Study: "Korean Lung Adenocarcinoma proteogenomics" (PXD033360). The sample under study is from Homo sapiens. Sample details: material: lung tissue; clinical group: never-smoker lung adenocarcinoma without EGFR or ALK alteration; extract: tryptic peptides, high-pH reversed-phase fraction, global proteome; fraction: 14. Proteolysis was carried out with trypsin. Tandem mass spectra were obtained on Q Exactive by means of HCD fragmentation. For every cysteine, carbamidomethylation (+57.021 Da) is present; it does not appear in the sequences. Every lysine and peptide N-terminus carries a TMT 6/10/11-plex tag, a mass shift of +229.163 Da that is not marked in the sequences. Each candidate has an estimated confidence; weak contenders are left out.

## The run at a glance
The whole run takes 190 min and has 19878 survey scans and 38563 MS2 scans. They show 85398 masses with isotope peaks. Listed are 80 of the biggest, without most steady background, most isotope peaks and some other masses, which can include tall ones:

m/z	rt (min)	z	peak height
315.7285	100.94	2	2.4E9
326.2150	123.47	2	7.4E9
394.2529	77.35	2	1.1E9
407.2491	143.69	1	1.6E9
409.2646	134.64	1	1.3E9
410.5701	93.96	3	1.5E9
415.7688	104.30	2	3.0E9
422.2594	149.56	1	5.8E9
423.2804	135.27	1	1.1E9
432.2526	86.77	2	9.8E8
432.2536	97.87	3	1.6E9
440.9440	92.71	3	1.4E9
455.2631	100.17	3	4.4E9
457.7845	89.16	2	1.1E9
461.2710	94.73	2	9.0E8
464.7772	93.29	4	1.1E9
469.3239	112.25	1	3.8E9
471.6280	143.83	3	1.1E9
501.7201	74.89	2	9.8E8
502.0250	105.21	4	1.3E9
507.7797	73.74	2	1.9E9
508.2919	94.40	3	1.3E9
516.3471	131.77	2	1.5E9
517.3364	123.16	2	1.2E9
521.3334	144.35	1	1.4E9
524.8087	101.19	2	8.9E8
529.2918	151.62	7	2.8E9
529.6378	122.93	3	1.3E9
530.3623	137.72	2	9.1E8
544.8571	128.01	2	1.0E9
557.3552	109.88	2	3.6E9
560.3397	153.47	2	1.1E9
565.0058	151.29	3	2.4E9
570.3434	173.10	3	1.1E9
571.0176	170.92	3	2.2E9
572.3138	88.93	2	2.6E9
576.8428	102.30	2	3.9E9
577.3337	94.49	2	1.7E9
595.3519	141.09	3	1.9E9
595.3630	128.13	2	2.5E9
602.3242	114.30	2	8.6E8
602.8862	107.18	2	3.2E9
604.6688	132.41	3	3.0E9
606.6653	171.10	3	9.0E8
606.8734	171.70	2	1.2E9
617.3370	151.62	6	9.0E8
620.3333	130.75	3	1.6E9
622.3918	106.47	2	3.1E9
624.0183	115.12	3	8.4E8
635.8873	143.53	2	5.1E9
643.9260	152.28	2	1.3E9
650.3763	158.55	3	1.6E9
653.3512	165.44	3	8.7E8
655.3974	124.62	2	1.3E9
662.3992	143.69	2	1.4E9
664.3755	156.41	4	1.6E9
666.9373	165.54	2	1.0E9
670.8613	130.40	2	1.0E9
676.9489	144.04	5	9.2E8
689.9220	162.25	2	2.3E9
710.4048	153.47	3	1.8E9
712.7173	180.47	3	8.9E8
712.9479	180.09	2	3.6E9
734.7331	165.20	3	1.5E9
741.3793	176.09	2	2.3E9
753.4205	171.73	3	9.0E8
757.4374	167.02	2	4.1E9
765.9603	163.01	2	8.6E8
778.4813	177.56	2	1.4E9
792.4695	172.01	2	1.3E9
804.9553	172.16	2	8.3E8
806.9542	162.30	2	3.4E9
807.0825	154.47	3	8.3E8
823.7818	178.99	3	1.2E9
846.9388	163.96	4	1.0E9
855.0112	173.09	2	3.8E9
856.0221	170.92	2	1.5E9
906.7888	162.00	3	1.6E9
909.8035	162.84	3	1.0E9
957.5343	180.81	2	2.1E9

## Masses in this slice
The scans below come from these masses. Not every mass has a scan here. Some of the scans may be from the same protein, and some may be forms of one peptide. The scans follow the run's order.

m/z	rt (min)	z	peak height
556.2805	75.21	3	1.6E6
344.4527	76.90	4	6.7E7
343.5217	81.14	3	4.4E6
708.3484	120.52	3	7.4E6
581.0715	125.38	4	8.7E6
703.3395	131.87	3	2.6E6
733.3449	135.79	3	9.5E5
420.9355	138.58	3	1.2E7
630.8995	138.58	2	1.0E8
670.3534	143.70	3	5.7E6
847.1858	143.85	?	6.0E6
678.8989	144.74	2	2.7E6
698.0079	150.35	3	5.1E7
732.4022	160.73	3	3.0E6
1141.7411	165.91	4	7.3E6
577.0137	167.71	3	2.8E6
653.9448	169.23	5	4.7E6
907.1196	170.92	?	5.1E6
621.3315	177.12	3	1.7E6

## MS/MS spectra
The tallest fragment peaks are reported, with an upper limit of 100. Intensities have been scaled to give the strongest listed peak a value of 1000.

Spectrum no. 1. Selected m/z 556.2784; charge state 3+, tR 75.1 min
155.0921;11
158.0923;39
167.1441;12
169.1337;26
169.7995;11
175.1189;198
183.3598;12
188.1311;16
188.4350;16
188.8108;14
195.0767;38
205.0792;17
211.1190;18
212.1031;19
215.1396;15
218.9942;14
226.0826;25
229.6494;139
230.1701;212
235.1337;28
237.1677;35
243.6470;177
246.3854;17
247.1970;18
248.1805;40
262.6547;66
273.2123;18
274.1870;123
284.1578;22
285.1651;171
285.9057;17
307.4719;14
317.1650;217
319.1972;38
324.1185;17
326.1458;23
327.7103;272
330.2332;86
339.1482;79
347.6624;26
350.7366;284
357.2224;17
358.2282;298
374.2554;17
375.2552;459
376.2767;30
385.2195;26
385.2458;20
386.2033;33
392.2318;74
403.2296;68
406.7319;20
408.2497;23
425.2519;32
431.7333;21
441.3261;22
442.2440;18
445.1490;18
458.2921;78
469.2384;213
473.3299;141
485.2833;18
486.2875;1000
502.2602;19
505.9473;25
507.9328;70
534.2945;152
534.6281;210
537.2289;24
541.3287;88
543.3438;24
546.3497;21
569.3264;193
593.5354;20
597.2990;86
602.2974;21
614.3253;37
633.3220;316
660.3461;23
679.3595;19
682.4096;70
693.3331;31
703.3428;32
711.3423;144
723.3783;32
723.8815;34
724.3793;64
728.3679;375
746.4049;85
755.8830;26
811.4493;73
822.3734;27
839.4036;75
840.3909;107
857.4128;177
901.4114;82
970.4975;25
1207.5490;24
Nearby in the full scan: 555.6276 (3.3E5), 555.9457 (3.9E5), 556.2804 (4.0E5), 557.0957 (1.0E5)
Putative peptide: QQM[Oxidation]LENQM[Oxidation]EVR [90%]
Identified fragments:
158.09 → y_1-NH3
175.12 → y_1
230.17 → whole tag
274.19 → y_2
330.23 → a_1
358.23 → b_1
385.22 → y_3-H2O
386.20 → y_3-NH3
403.23 → y_3
458.29 → a_2
486.29 → b_2
569.33 → b_3-CH4SO
614.33 → y_5-CH4SO
633.32 → b_3
682.41 → b_4-CH4SO
728.37 → y_6-CH4SO
746.40 → b_4
811.45 → b_5-CH4SO
857.41 → y_7-CH4SO
970.50 → y_8-CH4SO

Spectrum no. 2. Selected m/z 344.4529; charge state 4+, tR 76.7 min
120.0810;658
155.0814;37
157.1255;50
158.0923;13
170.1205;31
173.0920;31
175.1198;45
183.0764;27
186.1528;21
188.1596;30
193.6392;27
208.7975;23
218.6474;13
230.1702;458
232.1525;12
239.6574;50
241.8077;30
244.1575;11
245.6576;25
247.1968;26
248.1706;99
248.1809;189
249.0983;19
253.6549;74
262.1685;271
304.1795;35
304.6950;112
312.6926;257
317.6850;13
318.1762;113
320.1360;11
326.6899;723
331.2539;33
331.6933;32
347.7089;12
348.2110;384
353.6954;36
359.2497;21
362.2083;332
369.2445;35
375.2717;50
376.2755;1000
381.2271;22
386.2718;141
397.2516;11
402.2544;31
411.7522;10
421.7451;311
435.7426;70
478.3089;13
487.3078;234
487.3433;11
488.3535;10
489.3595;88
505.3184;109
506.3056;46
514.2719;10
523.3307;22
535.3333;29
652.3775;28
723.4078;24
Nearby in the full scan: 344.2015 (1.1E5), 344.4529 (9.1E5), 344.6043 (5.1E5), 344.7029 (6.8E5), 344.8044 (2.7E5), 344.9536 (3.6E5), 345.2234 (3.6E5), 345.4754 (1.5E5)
Putative peptide: RHEAFEK [99%]
Identified fragments:
120.08 → F immonium
193.64 → b_1++
230.17 → whole tag
241.81 → b_4+++
244.16 → y_2-H2O++
253.65 → b_2-NH3++
262.17 → b_2++
317.69 → b_3-H2O++
318.18 → b_3-NH3++
326.69 → b_3++
353.70 → b_4-NH3++
359.25 → y_1-NH3
362.21 → b_4++
376.28 → y_1
386.27 → b_1
435.74 → b_5++
487.31 → y_2-H2O
505.32 → y_2
506.31 → b_2-NH3
523.33 → b_2
652.38 → b_3
723.41 → b_4

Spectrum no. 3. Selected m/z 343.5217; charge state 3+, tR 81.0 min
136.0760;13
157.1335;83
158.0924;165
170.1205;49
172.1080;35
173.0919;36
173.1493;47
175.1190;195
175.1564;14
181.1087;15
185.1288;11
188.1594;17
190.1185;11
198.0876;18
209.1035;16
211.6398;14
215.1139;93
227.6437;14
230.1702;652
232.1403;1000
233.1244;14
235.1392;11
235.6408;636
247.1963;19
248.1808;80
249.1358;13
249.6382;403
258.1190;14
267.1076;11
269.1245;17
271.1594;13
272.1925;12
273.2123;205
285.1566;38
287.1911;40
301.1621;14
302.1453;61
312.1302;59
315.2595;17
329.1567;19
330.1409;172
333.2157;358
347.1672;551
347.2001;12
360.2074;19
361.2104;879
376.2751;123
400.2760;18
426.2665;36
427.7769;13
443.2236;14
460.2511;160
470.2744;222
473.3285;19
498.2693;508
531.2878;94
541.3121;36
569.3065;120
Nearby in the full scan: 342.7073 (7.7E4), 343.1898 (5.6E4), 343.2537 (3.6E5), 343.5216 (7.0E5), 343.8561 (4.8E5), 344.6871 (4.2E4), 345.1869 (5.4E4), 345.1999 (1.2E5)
Putative peptide: MHAIN[Deamidated]GR [99%]
Identified fragments:
157.13 → internal AI-CO
158.09 → y_1-NH3
175.12 → y_1
181.11 → internal HA-CO
185.13 → internal AI
209.10 → internal HA
215.11 → y_2-NH3
230.17 → whole tag
232.14 → y_2
249.64 → b_2++
285.16 → b_3++
329.16 → y_3-H2O
330.14 → y_3-NH3
333.22 → a_1
347.17 → y_3
361.21 → b_1
443.22 → y_4-NH3
460.25 → y_4
470.27 → a_2
498.27 → b_2
531.29 → y_5
541.31 → a_3
569.31 → b_3

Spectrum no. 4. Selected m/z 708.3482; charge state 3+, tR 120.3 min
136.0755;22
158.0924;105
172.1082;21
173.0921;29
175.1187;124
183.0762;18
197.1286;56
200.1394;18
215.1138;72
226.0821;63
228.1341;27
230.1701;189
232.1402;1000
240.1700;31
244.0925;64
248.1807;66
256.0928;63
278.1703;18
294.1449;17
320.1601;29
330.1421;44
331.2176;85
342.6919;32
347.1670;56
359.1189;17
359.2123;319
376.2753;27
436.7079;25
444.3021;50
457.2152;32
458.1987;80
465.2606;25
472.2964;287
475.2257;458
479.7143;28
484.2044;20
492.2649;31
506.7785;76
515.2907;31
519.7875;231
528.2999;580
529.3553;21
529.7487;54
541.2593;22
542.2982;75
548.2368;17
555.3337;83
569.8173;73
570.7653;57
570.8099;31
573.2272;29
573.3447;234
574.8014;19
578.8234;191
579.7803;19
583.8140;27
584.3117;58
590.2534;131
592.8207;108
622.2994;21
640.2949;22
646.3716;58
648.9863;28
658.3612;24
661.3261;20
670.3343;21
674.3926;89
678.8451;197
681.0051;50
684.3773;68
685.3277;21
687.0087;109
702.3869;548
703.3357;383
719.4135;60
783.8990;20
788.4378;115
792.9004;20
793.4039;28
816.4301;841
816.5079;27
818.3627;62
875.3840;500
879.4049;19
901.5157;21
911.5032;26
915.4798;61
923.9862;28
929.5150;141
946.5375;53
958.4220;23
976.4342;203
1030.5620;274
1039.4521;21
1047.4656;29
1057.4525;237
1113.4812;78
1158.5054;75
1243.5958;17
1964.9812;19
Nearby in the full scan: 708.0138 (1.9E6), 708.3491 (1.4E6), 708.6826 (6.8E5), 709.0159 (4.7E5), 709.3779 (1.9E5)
Putative peptide: EITENLM[Oxidation]ATGDLDQDGR [90%]
Identified fragments:
158.09 → y_1-NH3
173.09 → internal AT
175.12 → y_1
200.14 → internal NL-CO
215.11 → y_2-NH3
226.08 → internal EN-H2O
228.13 → internal NL
230.17 → whole tag
232.14 → y_2
244.09 → internal EN
330.14 → y_3-NH3
331.22 → a_1
347.17 → y_3
359.12 → internal DQD
359.21 → b_1
444.30 → a_2
457.22 → y_4-H2O
458.20 → y_4-NH3
472.30 → b_2
475.23 → y_4
479.71 → y_9-H2O++
555.33 → b_3-H2O
573.23 → y_5-NH3
573.34 → b_3
590.25 → y_5
674.39 → a_4
684.38 → b_4-H2O
685.33 → y_6-H2O
687.01 → parent-CH4SO+++
702.39 → b_4
703.34 → y_6
788.44 → a_5
816.43 → b_5
818.36 → y_7
875.38 → y_8
901.52 → a_6
911.50 → b_6-H2O
929.52 → b_6
958.42 → y_9-H2O
976.43 → y_9
1047.47 → y_10
1243.60 → y_12-CH4SO

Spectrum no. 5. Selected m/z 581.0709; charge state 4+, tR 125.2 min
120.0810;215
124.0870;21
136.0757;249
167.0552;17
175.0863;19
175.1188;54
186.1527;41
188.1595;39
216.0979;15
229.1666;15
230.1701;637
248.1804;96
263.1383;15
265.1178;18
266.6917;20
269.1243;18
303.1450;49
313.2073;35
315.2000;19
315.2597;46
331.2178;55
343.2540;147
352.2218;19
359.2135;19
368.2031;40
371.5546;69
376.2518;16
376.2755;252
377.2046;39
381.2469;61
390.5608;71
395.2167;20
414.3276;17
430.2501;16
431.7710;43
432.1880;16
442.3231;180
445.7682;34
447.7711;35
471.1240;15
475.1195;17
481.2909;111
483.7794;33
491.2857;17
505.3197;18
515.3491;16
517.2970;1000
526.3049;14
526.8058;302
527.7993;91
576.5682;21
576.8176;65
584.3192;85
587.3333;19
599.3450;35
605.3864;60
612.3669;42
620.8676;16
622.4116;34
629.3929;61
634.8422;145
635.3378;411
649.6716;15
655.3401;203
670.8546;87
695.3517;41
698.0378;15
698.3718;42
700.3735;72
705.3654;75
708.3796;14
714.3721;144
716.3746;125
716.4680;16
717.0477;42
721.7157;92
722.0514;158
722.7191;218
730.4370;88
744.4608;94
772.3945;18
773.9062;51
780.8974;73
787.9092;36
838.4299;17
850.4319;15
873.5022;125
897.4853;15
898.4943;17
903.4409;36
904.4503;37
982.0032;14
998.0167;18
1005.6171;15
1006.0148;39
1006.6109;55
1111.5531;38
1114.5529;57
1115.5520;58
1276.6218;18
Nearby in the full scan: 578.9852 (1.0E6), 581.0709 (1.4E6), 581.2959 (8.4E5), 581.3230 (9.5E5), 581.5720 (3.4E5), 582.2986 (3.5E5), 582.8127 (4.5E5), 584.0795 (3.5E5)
Putative peptide: LVYREYTDASFTNRK [99%]
Identified fragments:
120.08 → F immonium
136.08 → Y immonium
216.10 → internal TN
230.17 → whole tag
263.14 → internal VY
265.12 → internal YT
266.69 → y_2++
315.20 → y_3-NH3++
315.26 → a_1
343.25 → b_1
376.28 → y_1
381.25 → b_4++
414.33 → a_2
442.32 → b_2
445.77 → b_5++
447.77 → y_5++
491.29 → y_6++
515.35 → y_2-NH3
526.81 → y_7++
576.57 → parent-H2O++++
576.82 → parent-NH3++++
584.32 → y_8++
605.39 → b_3
629.39 → y_3-NH3
634.84 → y_9++
635.34 → b_8++
670.85 → b_9++
705.37 → b_10-H2O++
714.37 → b_10++
716.37 → y_10++
730.44 → y_4-NH3
744.46 → b_4-NH3
780.90 → y_11++
787.91 → b_11++
838.43 → b_12++
850.43 → y_12-NH3++
873.50 → b_5-NH3

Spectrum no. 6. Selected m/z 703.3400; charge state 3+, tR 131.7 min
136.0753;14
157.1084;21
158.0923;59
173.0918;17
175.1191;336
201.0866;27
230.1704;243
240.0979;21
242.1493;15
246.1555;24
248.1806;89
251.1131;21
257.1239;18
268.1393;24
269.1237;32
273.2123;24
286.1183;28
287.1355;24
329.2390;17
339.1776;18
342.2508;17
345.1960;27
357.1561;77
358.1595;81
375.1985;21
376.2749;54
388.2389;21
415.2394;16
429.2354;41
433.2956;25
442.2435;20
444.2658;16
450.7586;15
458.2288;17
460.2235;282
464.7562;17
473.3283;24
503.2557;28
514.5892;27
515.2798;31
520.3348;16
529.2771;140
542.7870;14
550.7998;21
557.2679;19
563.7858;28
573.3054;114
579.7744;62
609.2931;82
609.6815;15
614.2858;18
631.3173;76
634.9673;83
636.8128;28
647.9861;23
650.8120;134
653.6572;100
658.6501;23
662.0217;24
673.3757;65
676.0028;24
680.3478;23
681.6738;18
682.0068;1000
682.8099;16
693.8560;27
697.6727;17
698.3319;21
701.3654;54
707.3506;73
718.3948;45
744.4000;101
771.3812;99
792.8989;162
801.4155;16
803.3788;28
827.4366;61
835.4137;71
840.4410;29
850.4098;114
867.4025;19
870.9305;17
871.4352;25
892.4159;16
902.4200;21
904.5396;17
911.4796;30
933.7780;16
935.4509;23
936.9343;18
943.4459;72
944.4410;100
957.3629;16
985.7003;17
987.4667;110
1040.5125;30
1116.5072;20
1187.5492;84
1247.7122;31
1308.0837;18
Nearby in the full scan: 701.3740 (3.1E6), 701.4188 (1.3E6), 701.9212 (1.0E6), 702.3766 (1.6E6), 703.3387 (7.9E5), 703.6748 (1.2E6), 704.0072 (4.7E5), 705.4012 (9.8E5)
Putative peptide: DDIQRAECM[Oxidation]LQQAER [99%]
Identified fragments:
157.11 → y_1-H2O
158.09 → y_1-NH3
175.12 → y_1
230.17 → whole tag
287.14 → y_2-NH3
345.20 → b_1
375.20 → y_3
429.24 → b_5++
460.22 → b_2
464.76 → b_6++
503.26 → y_4
529.28 → b_7++
573.31 → b_3
609.29 → b_8++
614.29 → y_5-NH3
631.32 → y_5
673.38 → a_4
682.01 → parent-CH4SO+++
682.81 → b_9++
697.67 → parent-NH3+++
701.37 → b_4
744.40 → y_6
803.38 → b_11++
827.44 → y_7-CH4SO
840.44 → b_5-NH3
867.40 → b_12++
911.48 → b_6-NH3
987.47 → y_8-CH4SO
1040.51 → b_7-NH3
1116.51 → y_9-CH4SO
1187.55 → y_10-CH4SO

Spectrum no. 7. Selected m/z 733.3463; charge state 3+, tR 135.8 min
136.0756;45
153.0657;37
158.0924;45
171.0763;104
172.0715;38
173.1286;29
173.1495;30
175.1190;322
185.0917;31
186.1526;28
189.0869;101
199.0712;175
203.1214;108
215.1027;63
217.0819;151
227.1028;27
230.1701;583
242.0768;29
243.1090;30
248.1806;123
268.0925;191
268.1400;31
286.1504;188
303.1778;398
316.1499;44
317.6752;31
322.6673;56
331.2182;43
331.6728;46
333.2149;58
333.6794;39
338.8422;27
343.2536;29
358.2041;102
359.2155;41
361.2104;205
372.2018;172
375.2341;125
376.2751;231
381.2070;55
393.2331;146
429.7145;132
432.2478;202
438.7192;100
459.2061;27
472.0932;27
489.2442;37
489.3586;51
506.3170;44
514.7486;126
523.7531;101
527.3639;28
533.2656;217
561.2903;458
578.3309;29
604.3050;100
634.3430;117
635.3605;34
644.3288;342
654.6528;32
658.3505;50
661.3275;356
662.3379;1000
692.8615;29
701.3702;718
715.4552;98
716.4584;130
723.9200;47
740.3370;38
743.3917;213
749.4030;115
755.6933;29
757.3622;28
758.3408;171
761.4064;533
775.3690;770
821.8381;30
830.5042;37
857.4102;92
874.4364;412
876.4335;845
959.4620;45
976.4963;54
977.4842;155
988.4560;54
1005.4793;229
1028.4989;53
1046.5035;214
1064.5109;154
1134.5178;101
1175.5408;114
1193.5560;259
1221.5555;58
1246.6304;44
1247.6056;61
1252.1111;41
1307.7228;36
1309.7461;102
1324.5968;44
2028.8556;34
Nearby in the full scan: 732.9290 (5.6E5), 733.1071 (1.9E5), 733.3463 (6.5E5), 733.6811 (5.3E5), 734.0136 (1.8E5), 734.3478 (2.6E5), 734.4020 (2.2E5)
Putative peptide: MAETVDTSEMVNGATEQR [99%]
Identified fragments:
158.09 → y_1-NH3
171.08 → internal TS-H2O
172.07 → internal NG
175.12 → y_1
189.09 → internal TS
199.07 → internal DT-H2O
215.10 → internal VD
217.08 → internal DT
230.17 → whole tag
243.11 → internal NGA
286.15 → y_2-NH3
303.18 → y_2
316.15 → internal TVD
333.21 → a_1
361.21 → b_1
432.25 → b_2
533.27 → y_4
561.29 → b_3
604.31 → y_5
634.34 → a_4
644.33 → b_4-H2O
661.33 → y_6
662.34 → b_4
743.39 → b_5-H2O
757.36 → y_7-H2O
758.34 → y_7-NH3
761.41 → b_5
775.37 → y_7
857.41 → y_8-NH3
874.44 → y_8
876.43 → b_6
959.46 → b_7-H2O
977.48 → b_7
988.46 → y_9-NH3
1005.48 → y_9
1046.50 → b_8-H2O
1064.51 → b_8
1134.52 → y_10
1175.54 → b_9-H2O
1193.56 → b_9
1221.56 → y_11
1324.60 → b_10

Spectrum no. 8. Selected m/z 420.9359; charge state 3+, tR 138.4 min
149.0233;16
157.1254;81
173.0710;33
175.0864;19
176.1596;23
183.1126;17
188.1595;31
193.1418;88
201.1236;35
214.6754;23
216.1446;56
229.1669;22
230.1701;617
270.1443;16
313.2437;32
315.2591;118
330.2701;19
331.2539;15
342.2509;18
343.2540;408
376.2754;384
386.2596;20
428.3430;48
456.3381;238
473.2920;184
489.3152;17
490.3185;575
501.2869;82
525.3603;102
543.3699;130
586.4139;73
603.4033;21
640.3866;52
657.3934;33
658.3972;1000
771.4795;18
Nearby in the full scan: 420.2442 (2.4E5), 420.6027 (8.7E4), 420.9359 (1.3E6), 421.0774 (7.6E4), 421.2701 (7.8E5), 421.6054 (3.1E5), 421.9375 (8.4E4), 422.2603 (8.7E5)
Putative peptide: LISDINK [99%]
Identified fragments:
183.11 → internal IS-H2O
201.12 → internal IS
230.17 → whole tag
315.26 → a_1
343.25 → b_1
376.28 → y_1
428.34 → a_2
456.34 → b_2
473.29 → y_2-NH3
490.32 → y_2
525.36 → b_3-H2O
543.37 → b_3
603.40 → y_3
640.39 → b_4-H2O
658.40 → b_4
771.48 → b_5

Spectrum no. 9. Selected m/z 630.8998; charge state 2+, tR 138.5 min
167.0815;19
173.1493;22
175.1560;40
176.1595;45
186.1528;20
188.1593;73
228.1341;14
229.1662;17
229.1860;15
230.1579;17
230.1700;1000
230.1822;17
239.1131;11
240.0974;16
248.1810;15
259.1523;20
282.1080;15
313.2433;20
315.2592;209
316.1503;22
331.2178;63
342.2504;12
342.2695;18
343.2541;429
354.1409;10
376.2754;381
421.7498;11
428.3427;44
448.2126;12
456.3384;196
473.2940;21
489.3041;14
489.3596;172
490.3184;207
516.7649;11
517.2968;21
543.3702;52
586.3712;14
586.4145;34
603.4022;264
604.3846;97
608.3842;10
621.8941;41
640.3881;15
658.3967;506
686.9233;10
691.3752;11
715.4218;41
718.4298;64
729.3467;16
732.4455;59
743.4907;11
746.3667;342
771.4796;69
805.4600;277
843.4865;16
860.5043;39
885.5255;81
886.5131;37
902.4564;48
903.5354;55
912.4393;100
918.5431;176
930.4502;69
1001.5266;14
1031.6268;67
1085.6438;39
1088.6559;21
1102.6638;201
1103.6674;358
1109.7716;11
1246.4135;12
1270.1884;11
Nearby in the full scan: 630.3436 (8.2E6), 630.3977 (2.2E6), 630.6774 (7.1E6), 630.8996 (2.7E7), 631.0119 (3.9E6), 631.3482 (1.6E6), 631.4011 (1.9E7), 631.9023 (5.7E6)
Same neutral mass as scan 8, in a different charge state and at about the same time. Recurring here: that scan's b_1, b_2, b_3, b_4, b_5, y_1, y_2 and y_3.
Putative peptide: LISDINK [99%]
Identified fragments:
228.13 → internal IN
230.17 → whole tag
315.26 → a_1
316.15 → internal ISD
343.25 → b_1
376.28 → y_1
428.34 → a_2
456.34 → b_2
473.29 → y_2-NH3
490.32 → y_2
543.37 → b_3
586.37 → y_3-NH3
603.40 → y_3
621.89 → parent-H2O++
640.39 → b_4-H2O
658.40 → b_4
718.43 → y_4
743.49 → a_5
771.48 → b_5
805.46 → y_5
885.53 → b_6
918.54 → y_6

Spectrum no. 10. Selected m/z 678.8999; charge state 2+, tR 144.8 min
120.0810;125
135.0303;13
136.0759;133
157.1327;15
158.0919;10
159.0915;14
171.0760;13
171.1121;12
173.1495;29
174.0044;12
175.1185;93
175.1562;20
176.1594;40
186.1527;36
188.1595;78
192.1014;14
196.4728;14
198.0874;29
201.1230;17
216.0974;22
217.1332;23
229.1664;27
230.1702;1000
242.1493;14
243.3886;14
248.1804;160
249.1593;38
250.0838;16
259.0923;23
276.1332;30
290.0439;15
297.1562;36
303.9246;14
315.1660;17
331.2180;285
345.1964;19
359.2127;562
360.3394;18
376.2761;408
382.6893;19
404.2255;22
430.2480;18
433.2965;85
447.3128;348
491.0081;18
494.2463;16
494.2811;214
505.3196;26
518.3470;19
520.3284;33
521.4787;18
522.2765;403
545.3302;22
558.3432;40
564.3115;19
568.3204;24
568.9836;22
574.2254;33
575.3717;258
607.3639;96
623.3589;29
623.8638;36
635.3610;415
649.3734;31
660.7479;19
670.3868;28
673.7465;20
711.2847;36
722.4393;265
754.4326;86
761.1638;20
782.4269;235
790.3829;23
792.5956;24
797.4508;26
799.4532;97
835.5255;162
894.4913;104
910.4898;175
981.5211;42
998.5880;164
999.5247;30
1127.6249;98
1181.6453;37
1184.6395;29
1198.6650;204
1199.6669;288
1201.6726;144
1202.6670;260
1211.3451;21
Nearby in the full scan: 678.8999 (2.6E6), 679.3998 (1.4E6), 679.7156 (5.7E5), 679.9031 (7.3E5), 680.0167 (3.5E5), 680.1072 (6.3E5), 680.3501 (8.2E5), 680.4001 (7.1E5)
Putative peptide: EYLFQAK [99%]
Identified fragments:
120.08 → F immonium
136.08 → Y immonium
230.17 → whole tag
276.13 → internal FQ
331.22 → a_1
359.21 → b_1
376.28 → y_1
447.31 → y_2
494.28 → a_2
522.28 → b_2
558.34 → y_3-NH3
575.37 → y_3
607.36 → a_3
635.36 → b_3
670.39 → parent-NH3++
722.44 → y_4
754.43 → a_4
782.43 → b_4
835.53 → y_5
910.49 → b_5
981.52 → b_6
998.59 → y_6

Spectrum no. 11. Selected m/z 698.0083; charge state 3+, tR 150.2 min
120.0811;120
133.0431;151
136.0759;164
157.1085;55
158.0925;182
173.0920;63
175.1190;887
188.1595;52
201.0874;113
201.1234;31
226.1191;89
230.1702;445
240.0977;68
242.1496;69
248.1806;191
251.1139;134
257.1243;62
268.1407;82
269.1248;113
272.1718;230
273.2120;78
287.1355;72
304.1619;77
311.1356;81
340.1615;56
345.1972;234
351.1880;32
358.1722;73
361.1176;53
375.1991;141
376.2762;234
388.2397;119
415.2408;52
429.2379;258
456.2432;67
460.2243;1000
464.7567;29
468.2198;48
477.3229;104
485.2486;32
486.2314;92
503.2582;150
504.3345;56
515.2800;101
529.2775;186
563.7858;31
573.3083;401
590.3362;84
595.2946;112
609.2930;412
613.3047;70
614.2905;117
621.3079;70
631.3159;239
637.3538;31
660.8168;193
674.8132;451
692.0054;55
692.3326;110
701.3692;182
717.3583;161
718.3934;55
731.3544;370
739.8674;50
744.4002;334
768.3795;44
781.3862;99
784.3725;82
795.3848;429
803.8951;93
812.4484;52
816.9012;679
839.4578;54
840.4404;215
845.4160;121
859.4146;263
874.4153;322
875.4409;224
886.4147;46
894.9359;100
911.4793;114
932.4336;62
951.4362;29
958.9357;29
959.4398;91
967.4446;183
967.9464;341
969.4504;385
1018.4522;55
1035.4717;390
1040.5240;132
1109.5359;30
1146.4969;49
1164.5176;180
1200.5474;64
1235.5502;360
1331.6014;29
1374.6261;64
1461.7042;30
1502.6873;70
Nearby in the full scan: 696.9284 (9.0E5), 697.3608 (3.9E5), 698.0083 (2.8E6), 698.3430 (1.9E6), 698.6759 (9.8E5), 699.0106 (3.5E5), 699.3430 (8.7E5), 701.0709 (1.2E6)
Compared with scan 6, this peptide measures about 16.00 Da lighter. Recurring here: that scan's b_6++, b_7++, b_8++, y_1, y_3, y_4, y_5 and y_6. Shifted by that mass, divided by the ion's charge: scan 6's b_9++ to 674.81, b_11++ to 795.38, b_12++ to 859.41.
Putative peptide: DDIQRAECMLQQAER [99%]
Identified fragments:
133.04 → C(cam) immonium
157.11 → y_1-H2O
158.09 → y_1-NH3
173.09 → internal AE-CO
175.12 → y_1
201.09 → internal AE
230.17 → whole tag
242.15 → internal IQ
257.12 → internal QQ
287.14 → y_2-NH3
304.16 → y_2
345.20 → b_1
358.17 → y_3-NH3
361.12 → internal AEC
375.20 → y_3
429.24 → b_5++
456.24 → b_6-NH3++
460.22 → b_2
464.76 → b_6++
485.25 → y_4-H2O
486.23 → y_4-NH3
503.26 → y_4
529.28 → b_7++
573.31 → b_3
609.29 → b_8++
613.30 → y_5-H2O
614.29 → y_5-NH3
631.32 → y_5
674.81 → b_9++
692.01 → parent-H2O+++
692.33 → parent-NH3+++
701.37 → b_4
731.35 → b_10++
744.40 → y_6
795.38 → b_11++
816.90 → y_13++
839.46 → b_5-H2O
840.44 → b_5-NH3
859.41 → b_12++
874.42 → y_14++
875.44 → y_7
886.41 → b_13-NH3++
894.94 → b_13++
911.48 → b_6-NH3
1018.45 → y_8-NH3
1035.47 → y_8
1040.52 → b_7-NH3
1146.50 → y_9-H2O
1164.52 → y_9
1200.55 → b_8-NH3
1235.55 → y_10
1331.60 → b_9-NH3
1374.63 → y_11-NH3
1461.70 → b_10
1502.69 → y_12-NH3

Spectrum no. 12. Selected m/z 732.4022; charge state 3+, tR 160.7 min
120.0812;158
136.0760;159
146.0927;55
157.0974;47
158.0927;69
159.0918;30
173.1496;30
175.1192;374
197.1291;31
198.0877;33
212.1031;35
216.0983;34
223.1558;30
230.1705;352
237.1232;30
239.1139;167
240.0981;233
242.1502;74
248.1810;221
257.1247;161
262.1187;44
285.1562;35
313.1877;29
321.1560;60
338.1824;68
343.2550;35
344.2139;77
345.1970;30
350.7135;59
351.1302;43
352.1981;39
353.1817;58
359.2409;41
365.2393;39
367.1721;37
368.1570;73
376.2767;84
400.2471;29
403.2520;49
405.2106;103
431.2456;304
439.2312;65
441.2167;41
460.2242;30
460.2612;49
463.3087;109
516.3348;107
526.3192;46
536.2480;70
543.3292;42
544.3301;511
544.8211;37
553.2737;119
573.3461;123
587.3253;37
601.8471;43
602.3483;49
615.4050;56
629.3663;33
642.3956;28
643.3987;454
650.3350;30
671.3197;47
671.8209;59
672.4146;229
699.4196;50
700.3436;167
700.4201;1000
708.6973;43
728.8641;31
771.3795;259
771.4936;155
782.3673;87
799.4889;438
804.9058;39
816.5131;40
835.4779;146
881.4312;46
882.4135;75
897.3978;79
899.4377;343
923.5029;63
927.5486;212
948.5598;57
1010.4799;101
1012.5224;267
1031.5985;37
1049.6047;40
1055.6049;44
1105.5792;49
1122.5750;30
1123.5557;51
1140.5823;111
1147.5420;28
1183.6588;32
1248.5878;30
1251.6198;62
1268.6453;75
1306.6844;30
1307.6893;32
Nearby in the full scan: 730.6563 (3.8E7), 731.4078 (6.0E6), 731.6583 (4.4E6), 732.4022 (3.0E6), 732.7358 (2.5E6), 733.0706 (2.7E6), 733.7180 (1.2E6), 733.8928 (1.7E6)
Putative peptide: NSLVGVQQQLQAFNTYR [90%]
Identified fragments:
120.08 → F immonium
136.08 → Y immonium
157.10 → internal VG
158.09 → y_1-NH3
175.12 → y_1
198.09 → internal NT-H2O
216.10 → internal NT
230.17 → whole tag
242.15 → internal QL
257.12 → internal QQ
262.12 → internal FN
285.16 → internal GVQ
313.19 → internal LQA
321.16 → y_2-NH3
338.18 → y_2
344.21 → b_1
403.25 → a_2
431.25 → b_2
439.23 → y_3
441.22 → y_7-H2O++
516.33 → a_3
526.32 → b_3-H2O
536.25 → y_4-NH3
544.33 → b_3
553.27 → y_4
615.41 → a_4
643.40 → b_4
700.34 → y_5
700.42 → b_5
771.38 → y_6
771.49 → a_6
799.49 → b_6
881.43 → y_7-H2O
882.41 → y_7-NH3
899.44 → y_7
927.55 → b_7
1012.52 → y_8
1055.60 → b_8
1122.58 → y_9-H2O
1123.56 → y_9-NH3
1140.58 → y_9
1183.66 → b_9
1251.62 → y_10-NH3
1268.65 → y_10

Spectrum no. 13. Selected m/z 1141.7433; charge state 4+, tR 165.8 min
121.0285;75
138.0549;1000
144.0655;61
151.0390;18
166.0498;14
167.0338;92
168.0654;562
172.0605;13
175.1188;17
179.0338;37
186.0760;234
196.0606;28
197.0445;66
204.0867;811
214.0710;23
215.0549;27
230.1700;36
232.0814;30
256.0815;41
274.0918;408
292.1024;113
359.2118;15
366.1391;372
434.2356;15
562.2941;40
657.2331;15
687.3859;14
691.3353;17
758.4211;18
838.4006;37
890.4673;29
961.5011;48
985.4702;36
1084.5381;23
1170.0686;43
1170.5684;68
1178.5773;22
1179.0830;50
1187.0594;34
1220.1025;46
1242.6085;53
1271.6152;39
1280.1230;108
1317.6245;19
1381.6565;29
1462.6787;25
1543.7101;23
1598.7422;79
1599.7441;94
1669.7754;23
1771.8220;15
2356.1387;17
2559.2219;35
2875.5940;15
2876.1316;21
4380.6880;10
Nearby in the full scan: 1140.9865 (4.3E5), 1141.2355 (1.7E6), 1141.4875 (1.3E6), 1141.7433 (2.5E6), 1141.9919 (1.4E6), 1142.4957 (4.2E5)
Putative peptide: ENLTAPGSDSAVFFEQGTTR carrying about 2206 Da of N-glycan of unsettled composition, taking the precursor as the M+2 isotope peak [90%]
Identified fragments:
138.05 → HexNAc fragment oxonium
144.07 → HexNAc fragment oxonium
168.07 → HexNAc-2H2O oxonium
175.12 → y_1
186.08 → HexNAc-H2O oxonium
204.09 → HexNAc oxonium
230.17 → whole tag
274.09 → NeuAc-H2O oxonium
292.10 → NeuAc oxonium
359.21 → b_1
366.14 → HexHexNAc oxonium
434.24 → y_4
562.29 → y_5
657.23 → HexHexNAcNeuAc oxonium
687.39 → b_4
691.34 → y_6
758.42 → b_5
838.40 → y_7
985.47 → y_8
1084.54 → y_9
1178.58 → Y0++
1179.08 → Y0++ iso1
1242.61 → y_11
1280.12 → Y1++
1381.66 → Y2++
1462.68 → Y3++
1543.71 → Y4++
1598.74 → y_15
1599.74 → y_15 iso1
1669.78 → y_16
2356.14 → Y0
2559.22 → Y1

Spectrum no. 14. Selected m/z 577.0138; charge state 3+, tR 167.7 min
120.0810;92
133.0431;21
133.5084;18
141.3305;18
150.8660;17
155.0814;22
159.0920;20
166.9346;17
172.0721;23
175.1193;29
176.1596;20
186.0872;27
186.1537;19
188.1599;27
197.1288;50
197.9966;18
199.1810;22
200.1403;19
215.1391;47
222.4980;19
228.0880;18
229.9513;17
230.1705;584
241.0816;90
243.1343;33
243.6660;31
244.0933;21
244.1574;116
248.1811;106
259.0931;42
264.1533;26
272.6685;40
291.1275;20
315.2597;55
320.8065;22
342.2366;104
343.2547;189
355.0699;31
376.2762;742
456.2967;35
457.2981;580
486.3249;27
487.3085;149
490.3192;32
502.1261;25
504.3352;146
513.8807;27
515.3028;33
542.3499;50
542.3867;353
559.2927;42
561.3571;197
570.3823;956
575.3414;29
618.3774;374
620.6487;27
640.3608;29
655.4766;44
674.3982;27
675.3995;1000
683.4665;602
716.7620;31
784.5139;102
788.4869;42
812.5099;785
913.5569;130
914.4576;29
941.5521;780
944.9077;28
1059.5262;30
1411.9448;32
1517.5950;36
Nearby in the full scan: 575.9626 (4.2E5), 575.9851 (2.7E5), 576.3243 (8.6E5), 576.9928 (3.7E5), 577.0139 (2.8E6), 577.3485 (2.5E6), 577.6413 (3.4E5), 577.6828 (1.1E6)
Putative peptide: LNILEEIGGGQK [99%]
Identified fragments:
172.07 → internal GGG
186.09 → internal GQ
215.14 → internal LE-CO
230.17 → whole tag
241.08 → internal EE-H2O
243.13 → internal LE
244.16 → y_2-NH3++
259.09 → internal EE
272.67 → y_3-NH3++
315.26 → a_1
343.25 → b_1
376.28 → y_1
457.30 → b_2
486.32 → y_2-H2O
487.31 → y_2-NH3
504.34 → y_2
542.39 → a_3
561.36 → y_3
570.38 → b_3
618.38 → y_4
675.40 → y_5
683.47 → b_4
784.51 → a_5
788.49 → y_6
812.51 → b_5
913.56 → a_6
941.55 → b_6

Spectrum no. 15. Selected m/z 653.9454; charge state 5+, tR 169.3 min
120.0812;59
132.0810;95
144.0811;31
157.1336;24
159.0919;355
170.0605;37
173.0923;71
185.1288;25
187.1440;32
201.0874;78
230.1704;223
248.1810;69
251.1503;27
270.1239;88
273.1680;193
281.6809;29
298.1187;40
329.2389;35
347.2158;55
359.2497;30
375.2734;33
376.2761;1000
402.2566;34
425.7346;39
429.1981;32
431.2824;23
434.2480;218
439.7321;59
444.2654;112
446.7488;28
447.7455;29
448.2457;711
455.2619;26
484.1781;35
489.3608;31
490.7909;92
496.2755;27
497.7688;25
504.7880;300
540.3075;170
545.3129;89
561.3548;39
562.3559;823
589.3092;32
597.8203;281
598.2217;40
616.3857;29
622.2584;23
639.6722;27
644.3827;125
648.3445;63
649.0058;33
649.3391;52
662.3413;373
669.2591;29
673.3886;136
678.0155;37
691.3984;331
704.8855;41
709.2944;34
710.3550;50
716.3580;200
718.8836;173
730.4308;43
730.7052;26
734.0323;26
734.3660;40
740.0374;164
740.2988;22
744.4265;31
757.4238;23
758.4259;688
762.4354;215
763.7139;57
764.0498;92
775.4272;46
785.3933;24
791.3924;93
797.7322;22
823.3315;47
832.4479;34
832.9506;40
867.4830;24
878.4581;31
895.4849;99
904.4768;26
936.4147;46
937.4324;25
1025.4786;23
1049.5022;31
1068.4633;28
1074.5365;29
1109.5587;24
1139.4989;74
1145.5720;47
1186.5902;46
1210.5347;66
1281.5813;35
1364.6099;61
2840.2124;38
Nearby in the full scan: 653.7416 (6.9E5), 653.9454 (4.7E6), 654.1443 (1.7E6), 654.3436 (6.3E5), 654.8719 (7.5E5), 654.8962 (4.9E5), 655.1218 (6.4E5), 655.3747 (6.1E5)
Putative peptide: VDTVNHLADELINSGHSDAATIAEWK picked at isotope +1 [99%]
Identified fragments:
157.13 → internal LA-CO
159.09 → W immonium
173.09 → internal AT
185.13 → internal LA
201.09 → internal AE
230.17 → whole tag
251.15 → internal HL
273.17 → y_2-NH3++
281.68 → y_2++
329.24 → b_1
359.25 → y_1-NH3
376.28 → y_1
429.20 → internal LADE
439.73 → b_6-NH3++
444.27 → b_2
448.25 → b_6++
496.28 → b_7-NH3++
504.79 → b_7++
540.31 → b_8++
545.31 → b_3
562.36 → y_2
589.31 → b_9-NH3++
597.82 → b_9++
616.39 → a_4
644.38 → b_4
649.01 → b_16+++
649.34 → b_16+++ iso1
662.34 → b_10++
673.39 → y_3-H2O
678.02 → b_17+++
691.40 → y_3
716.36 → b_18+++
718.88 → b_11++
730.43 → a_5
740.04 → b_19+++
744.43 → y_4-H2O
758.43 → b_5
762.44 → y_4
763.71 → b_20+++
764.05 → b_20+++ iso1
775.43 → b_12++
832.45 → b_13++
832.95 → b_13++ iso1
878.46 → b_6-NH3
895.48 → b_6
904.48 → b_15++
1109.56 → b_19++
1186.59 → b_21-H2O++

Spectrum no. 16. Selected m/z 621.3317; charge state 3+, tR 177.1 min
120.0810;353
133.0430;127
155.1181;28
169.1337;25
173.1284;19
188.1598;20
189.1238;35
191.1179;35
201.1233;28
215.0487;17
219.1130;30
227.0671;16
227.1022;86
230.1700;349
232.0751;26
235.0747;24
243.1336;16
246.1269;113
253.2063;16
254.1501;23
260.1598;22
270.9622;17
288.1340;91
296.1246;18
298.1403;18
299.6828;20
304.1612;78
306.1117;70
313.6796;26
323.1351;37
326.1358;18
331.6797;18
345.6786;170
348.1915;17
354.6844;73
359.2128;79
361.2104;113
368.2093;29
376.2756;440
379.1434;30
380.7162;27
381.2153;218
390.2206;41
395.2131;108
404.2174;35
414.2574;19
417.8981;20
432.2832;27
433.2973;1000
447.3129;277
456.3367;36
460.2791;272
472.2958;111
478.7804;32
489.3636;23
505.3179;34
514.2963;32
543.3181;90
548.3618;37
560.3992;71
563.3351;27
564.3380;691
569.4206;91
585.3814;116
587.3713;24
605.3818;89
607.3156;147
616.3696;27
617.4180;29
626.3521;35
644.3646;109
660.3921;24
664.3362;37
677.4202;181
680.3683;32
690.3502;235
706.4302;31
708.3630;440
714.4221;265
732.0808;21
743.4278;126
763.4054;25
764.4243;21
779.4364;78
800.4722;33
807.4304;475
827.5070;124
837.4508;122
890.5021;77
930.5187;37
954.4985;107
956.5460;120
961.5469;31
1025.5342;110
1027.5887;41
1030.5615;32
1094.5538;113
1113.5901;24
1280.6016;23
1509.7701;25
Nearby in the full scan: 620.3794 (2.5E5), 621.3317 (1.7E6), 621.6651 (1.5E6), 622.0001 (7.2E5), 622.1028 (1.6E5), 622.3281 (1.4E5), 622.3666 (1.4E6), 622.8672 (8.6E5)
Putative peptide: MVM[Oxidation]TVFACLMGK [99%]
Identified fragments:
120.08 → F immonium
133.04 → C(cam) immonium
173.13 → internal TV-CO
191.12 → internal FA-CO
201.12 → internal TV
219.11 → internal FA
230.17 → whole tag
232.08 → internal AC
348.19 → internal TVF
361.21 → b_1
376.28 → y_1
379.14 → internal FAC
432.28 → a_2
433.30 → y_2
460.28 → b_2
543.32 → b_3-CH4SO
564.34 → y_3
607.32 → b_3
644.36 → b_4-CH4SO
660.39 → y_4-NH3
677.42 → y_4
680.37 → a_4
690.35 → b_4-H2O
708.36 → b_4
743.43 → b_5-CH4SO
779.44 → a_5
807.43 → b_5
837.45 → y_5
890.50 → b_6-CH4SO
954.50 → b_6
1025.53 → b_7

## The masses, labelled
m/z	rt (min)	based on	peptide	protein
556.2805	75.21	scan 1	QQM[Oxidation]LENQM[Oxidation]EVR	SPTBN1
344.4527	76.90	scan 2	RHEAFEK	SPTBN1 (or a close relative)
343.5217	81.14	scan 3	MHAIN[Deamidated]GR	CP
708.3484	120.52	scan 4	EITENLM[Oxidation]ATGDLDQDGR	LCP1
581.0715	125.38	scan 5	LVYREYTDASFTNRK	CP
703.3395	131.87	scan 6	DDIQRAECM[Oxidation]LQQAER	LCP1
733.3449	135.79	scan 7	MAETVDTSEMVNGATEQR	SPTBN1
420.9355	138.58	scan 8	LISDINK	SPTBN1 (or a close relative)
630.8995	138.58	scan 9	LISDINK	SPTBN1 (or a close relative)
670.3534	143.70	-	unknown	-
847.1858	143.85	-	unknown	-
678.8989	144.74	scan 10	EYLFQAK	SPTBN1 (or a close relative)
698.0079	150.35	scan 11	DDIQRAECMLQQAER	LCP1
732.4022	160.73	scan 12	NSLVGVQQQLQAFNTYR	SPTBN1
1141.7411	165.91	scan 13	ENLTAPGSDSAVFFEQGTTR plus an N-glycan near 2206 Da; its composition is open, taking the precursor as the M+2 isotope peak	CP
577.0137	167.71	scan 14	LNILEEIGGGQK	LCP1
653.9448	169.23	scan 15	VDTVNHLADELINSGHSDAATIAEWK picked at isotope +1	SPTBN1
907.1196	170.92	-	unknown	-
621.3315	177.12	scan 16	MVM[Oxidation]TVFACLMGK	LCP1 (or a close relative)

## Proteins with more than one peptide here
- Scans 1, 2, 7, 8, 9, 10, 12 and 15: 7 peptides of Spectrin beta chain, non-erythrocytic 1 (SPTBN1, Q01082). These scans cover residues 332-348, 388-394, 1422-1432, 1755-1780, 2058-2064, 2141-2158 and 2284-2290 of its 2364 residues. 3 of the peptides could also come from a close relative.
- Scans 3, 5 and 13: 3 peptides of Ceruloplasmin (CP, P00450). These scans cover residues 396-415, 423-437 and 958-964 of its 1065 residues.
- Scans 4, 6, 11, 14 and 16: 4 peptides of Plastin-2 (LCP1, P13796). These scans cover residues 52-68, 329-343, 504-515 and 611-622 of its 627 residues. 1 of the peptides could also come from a close relative.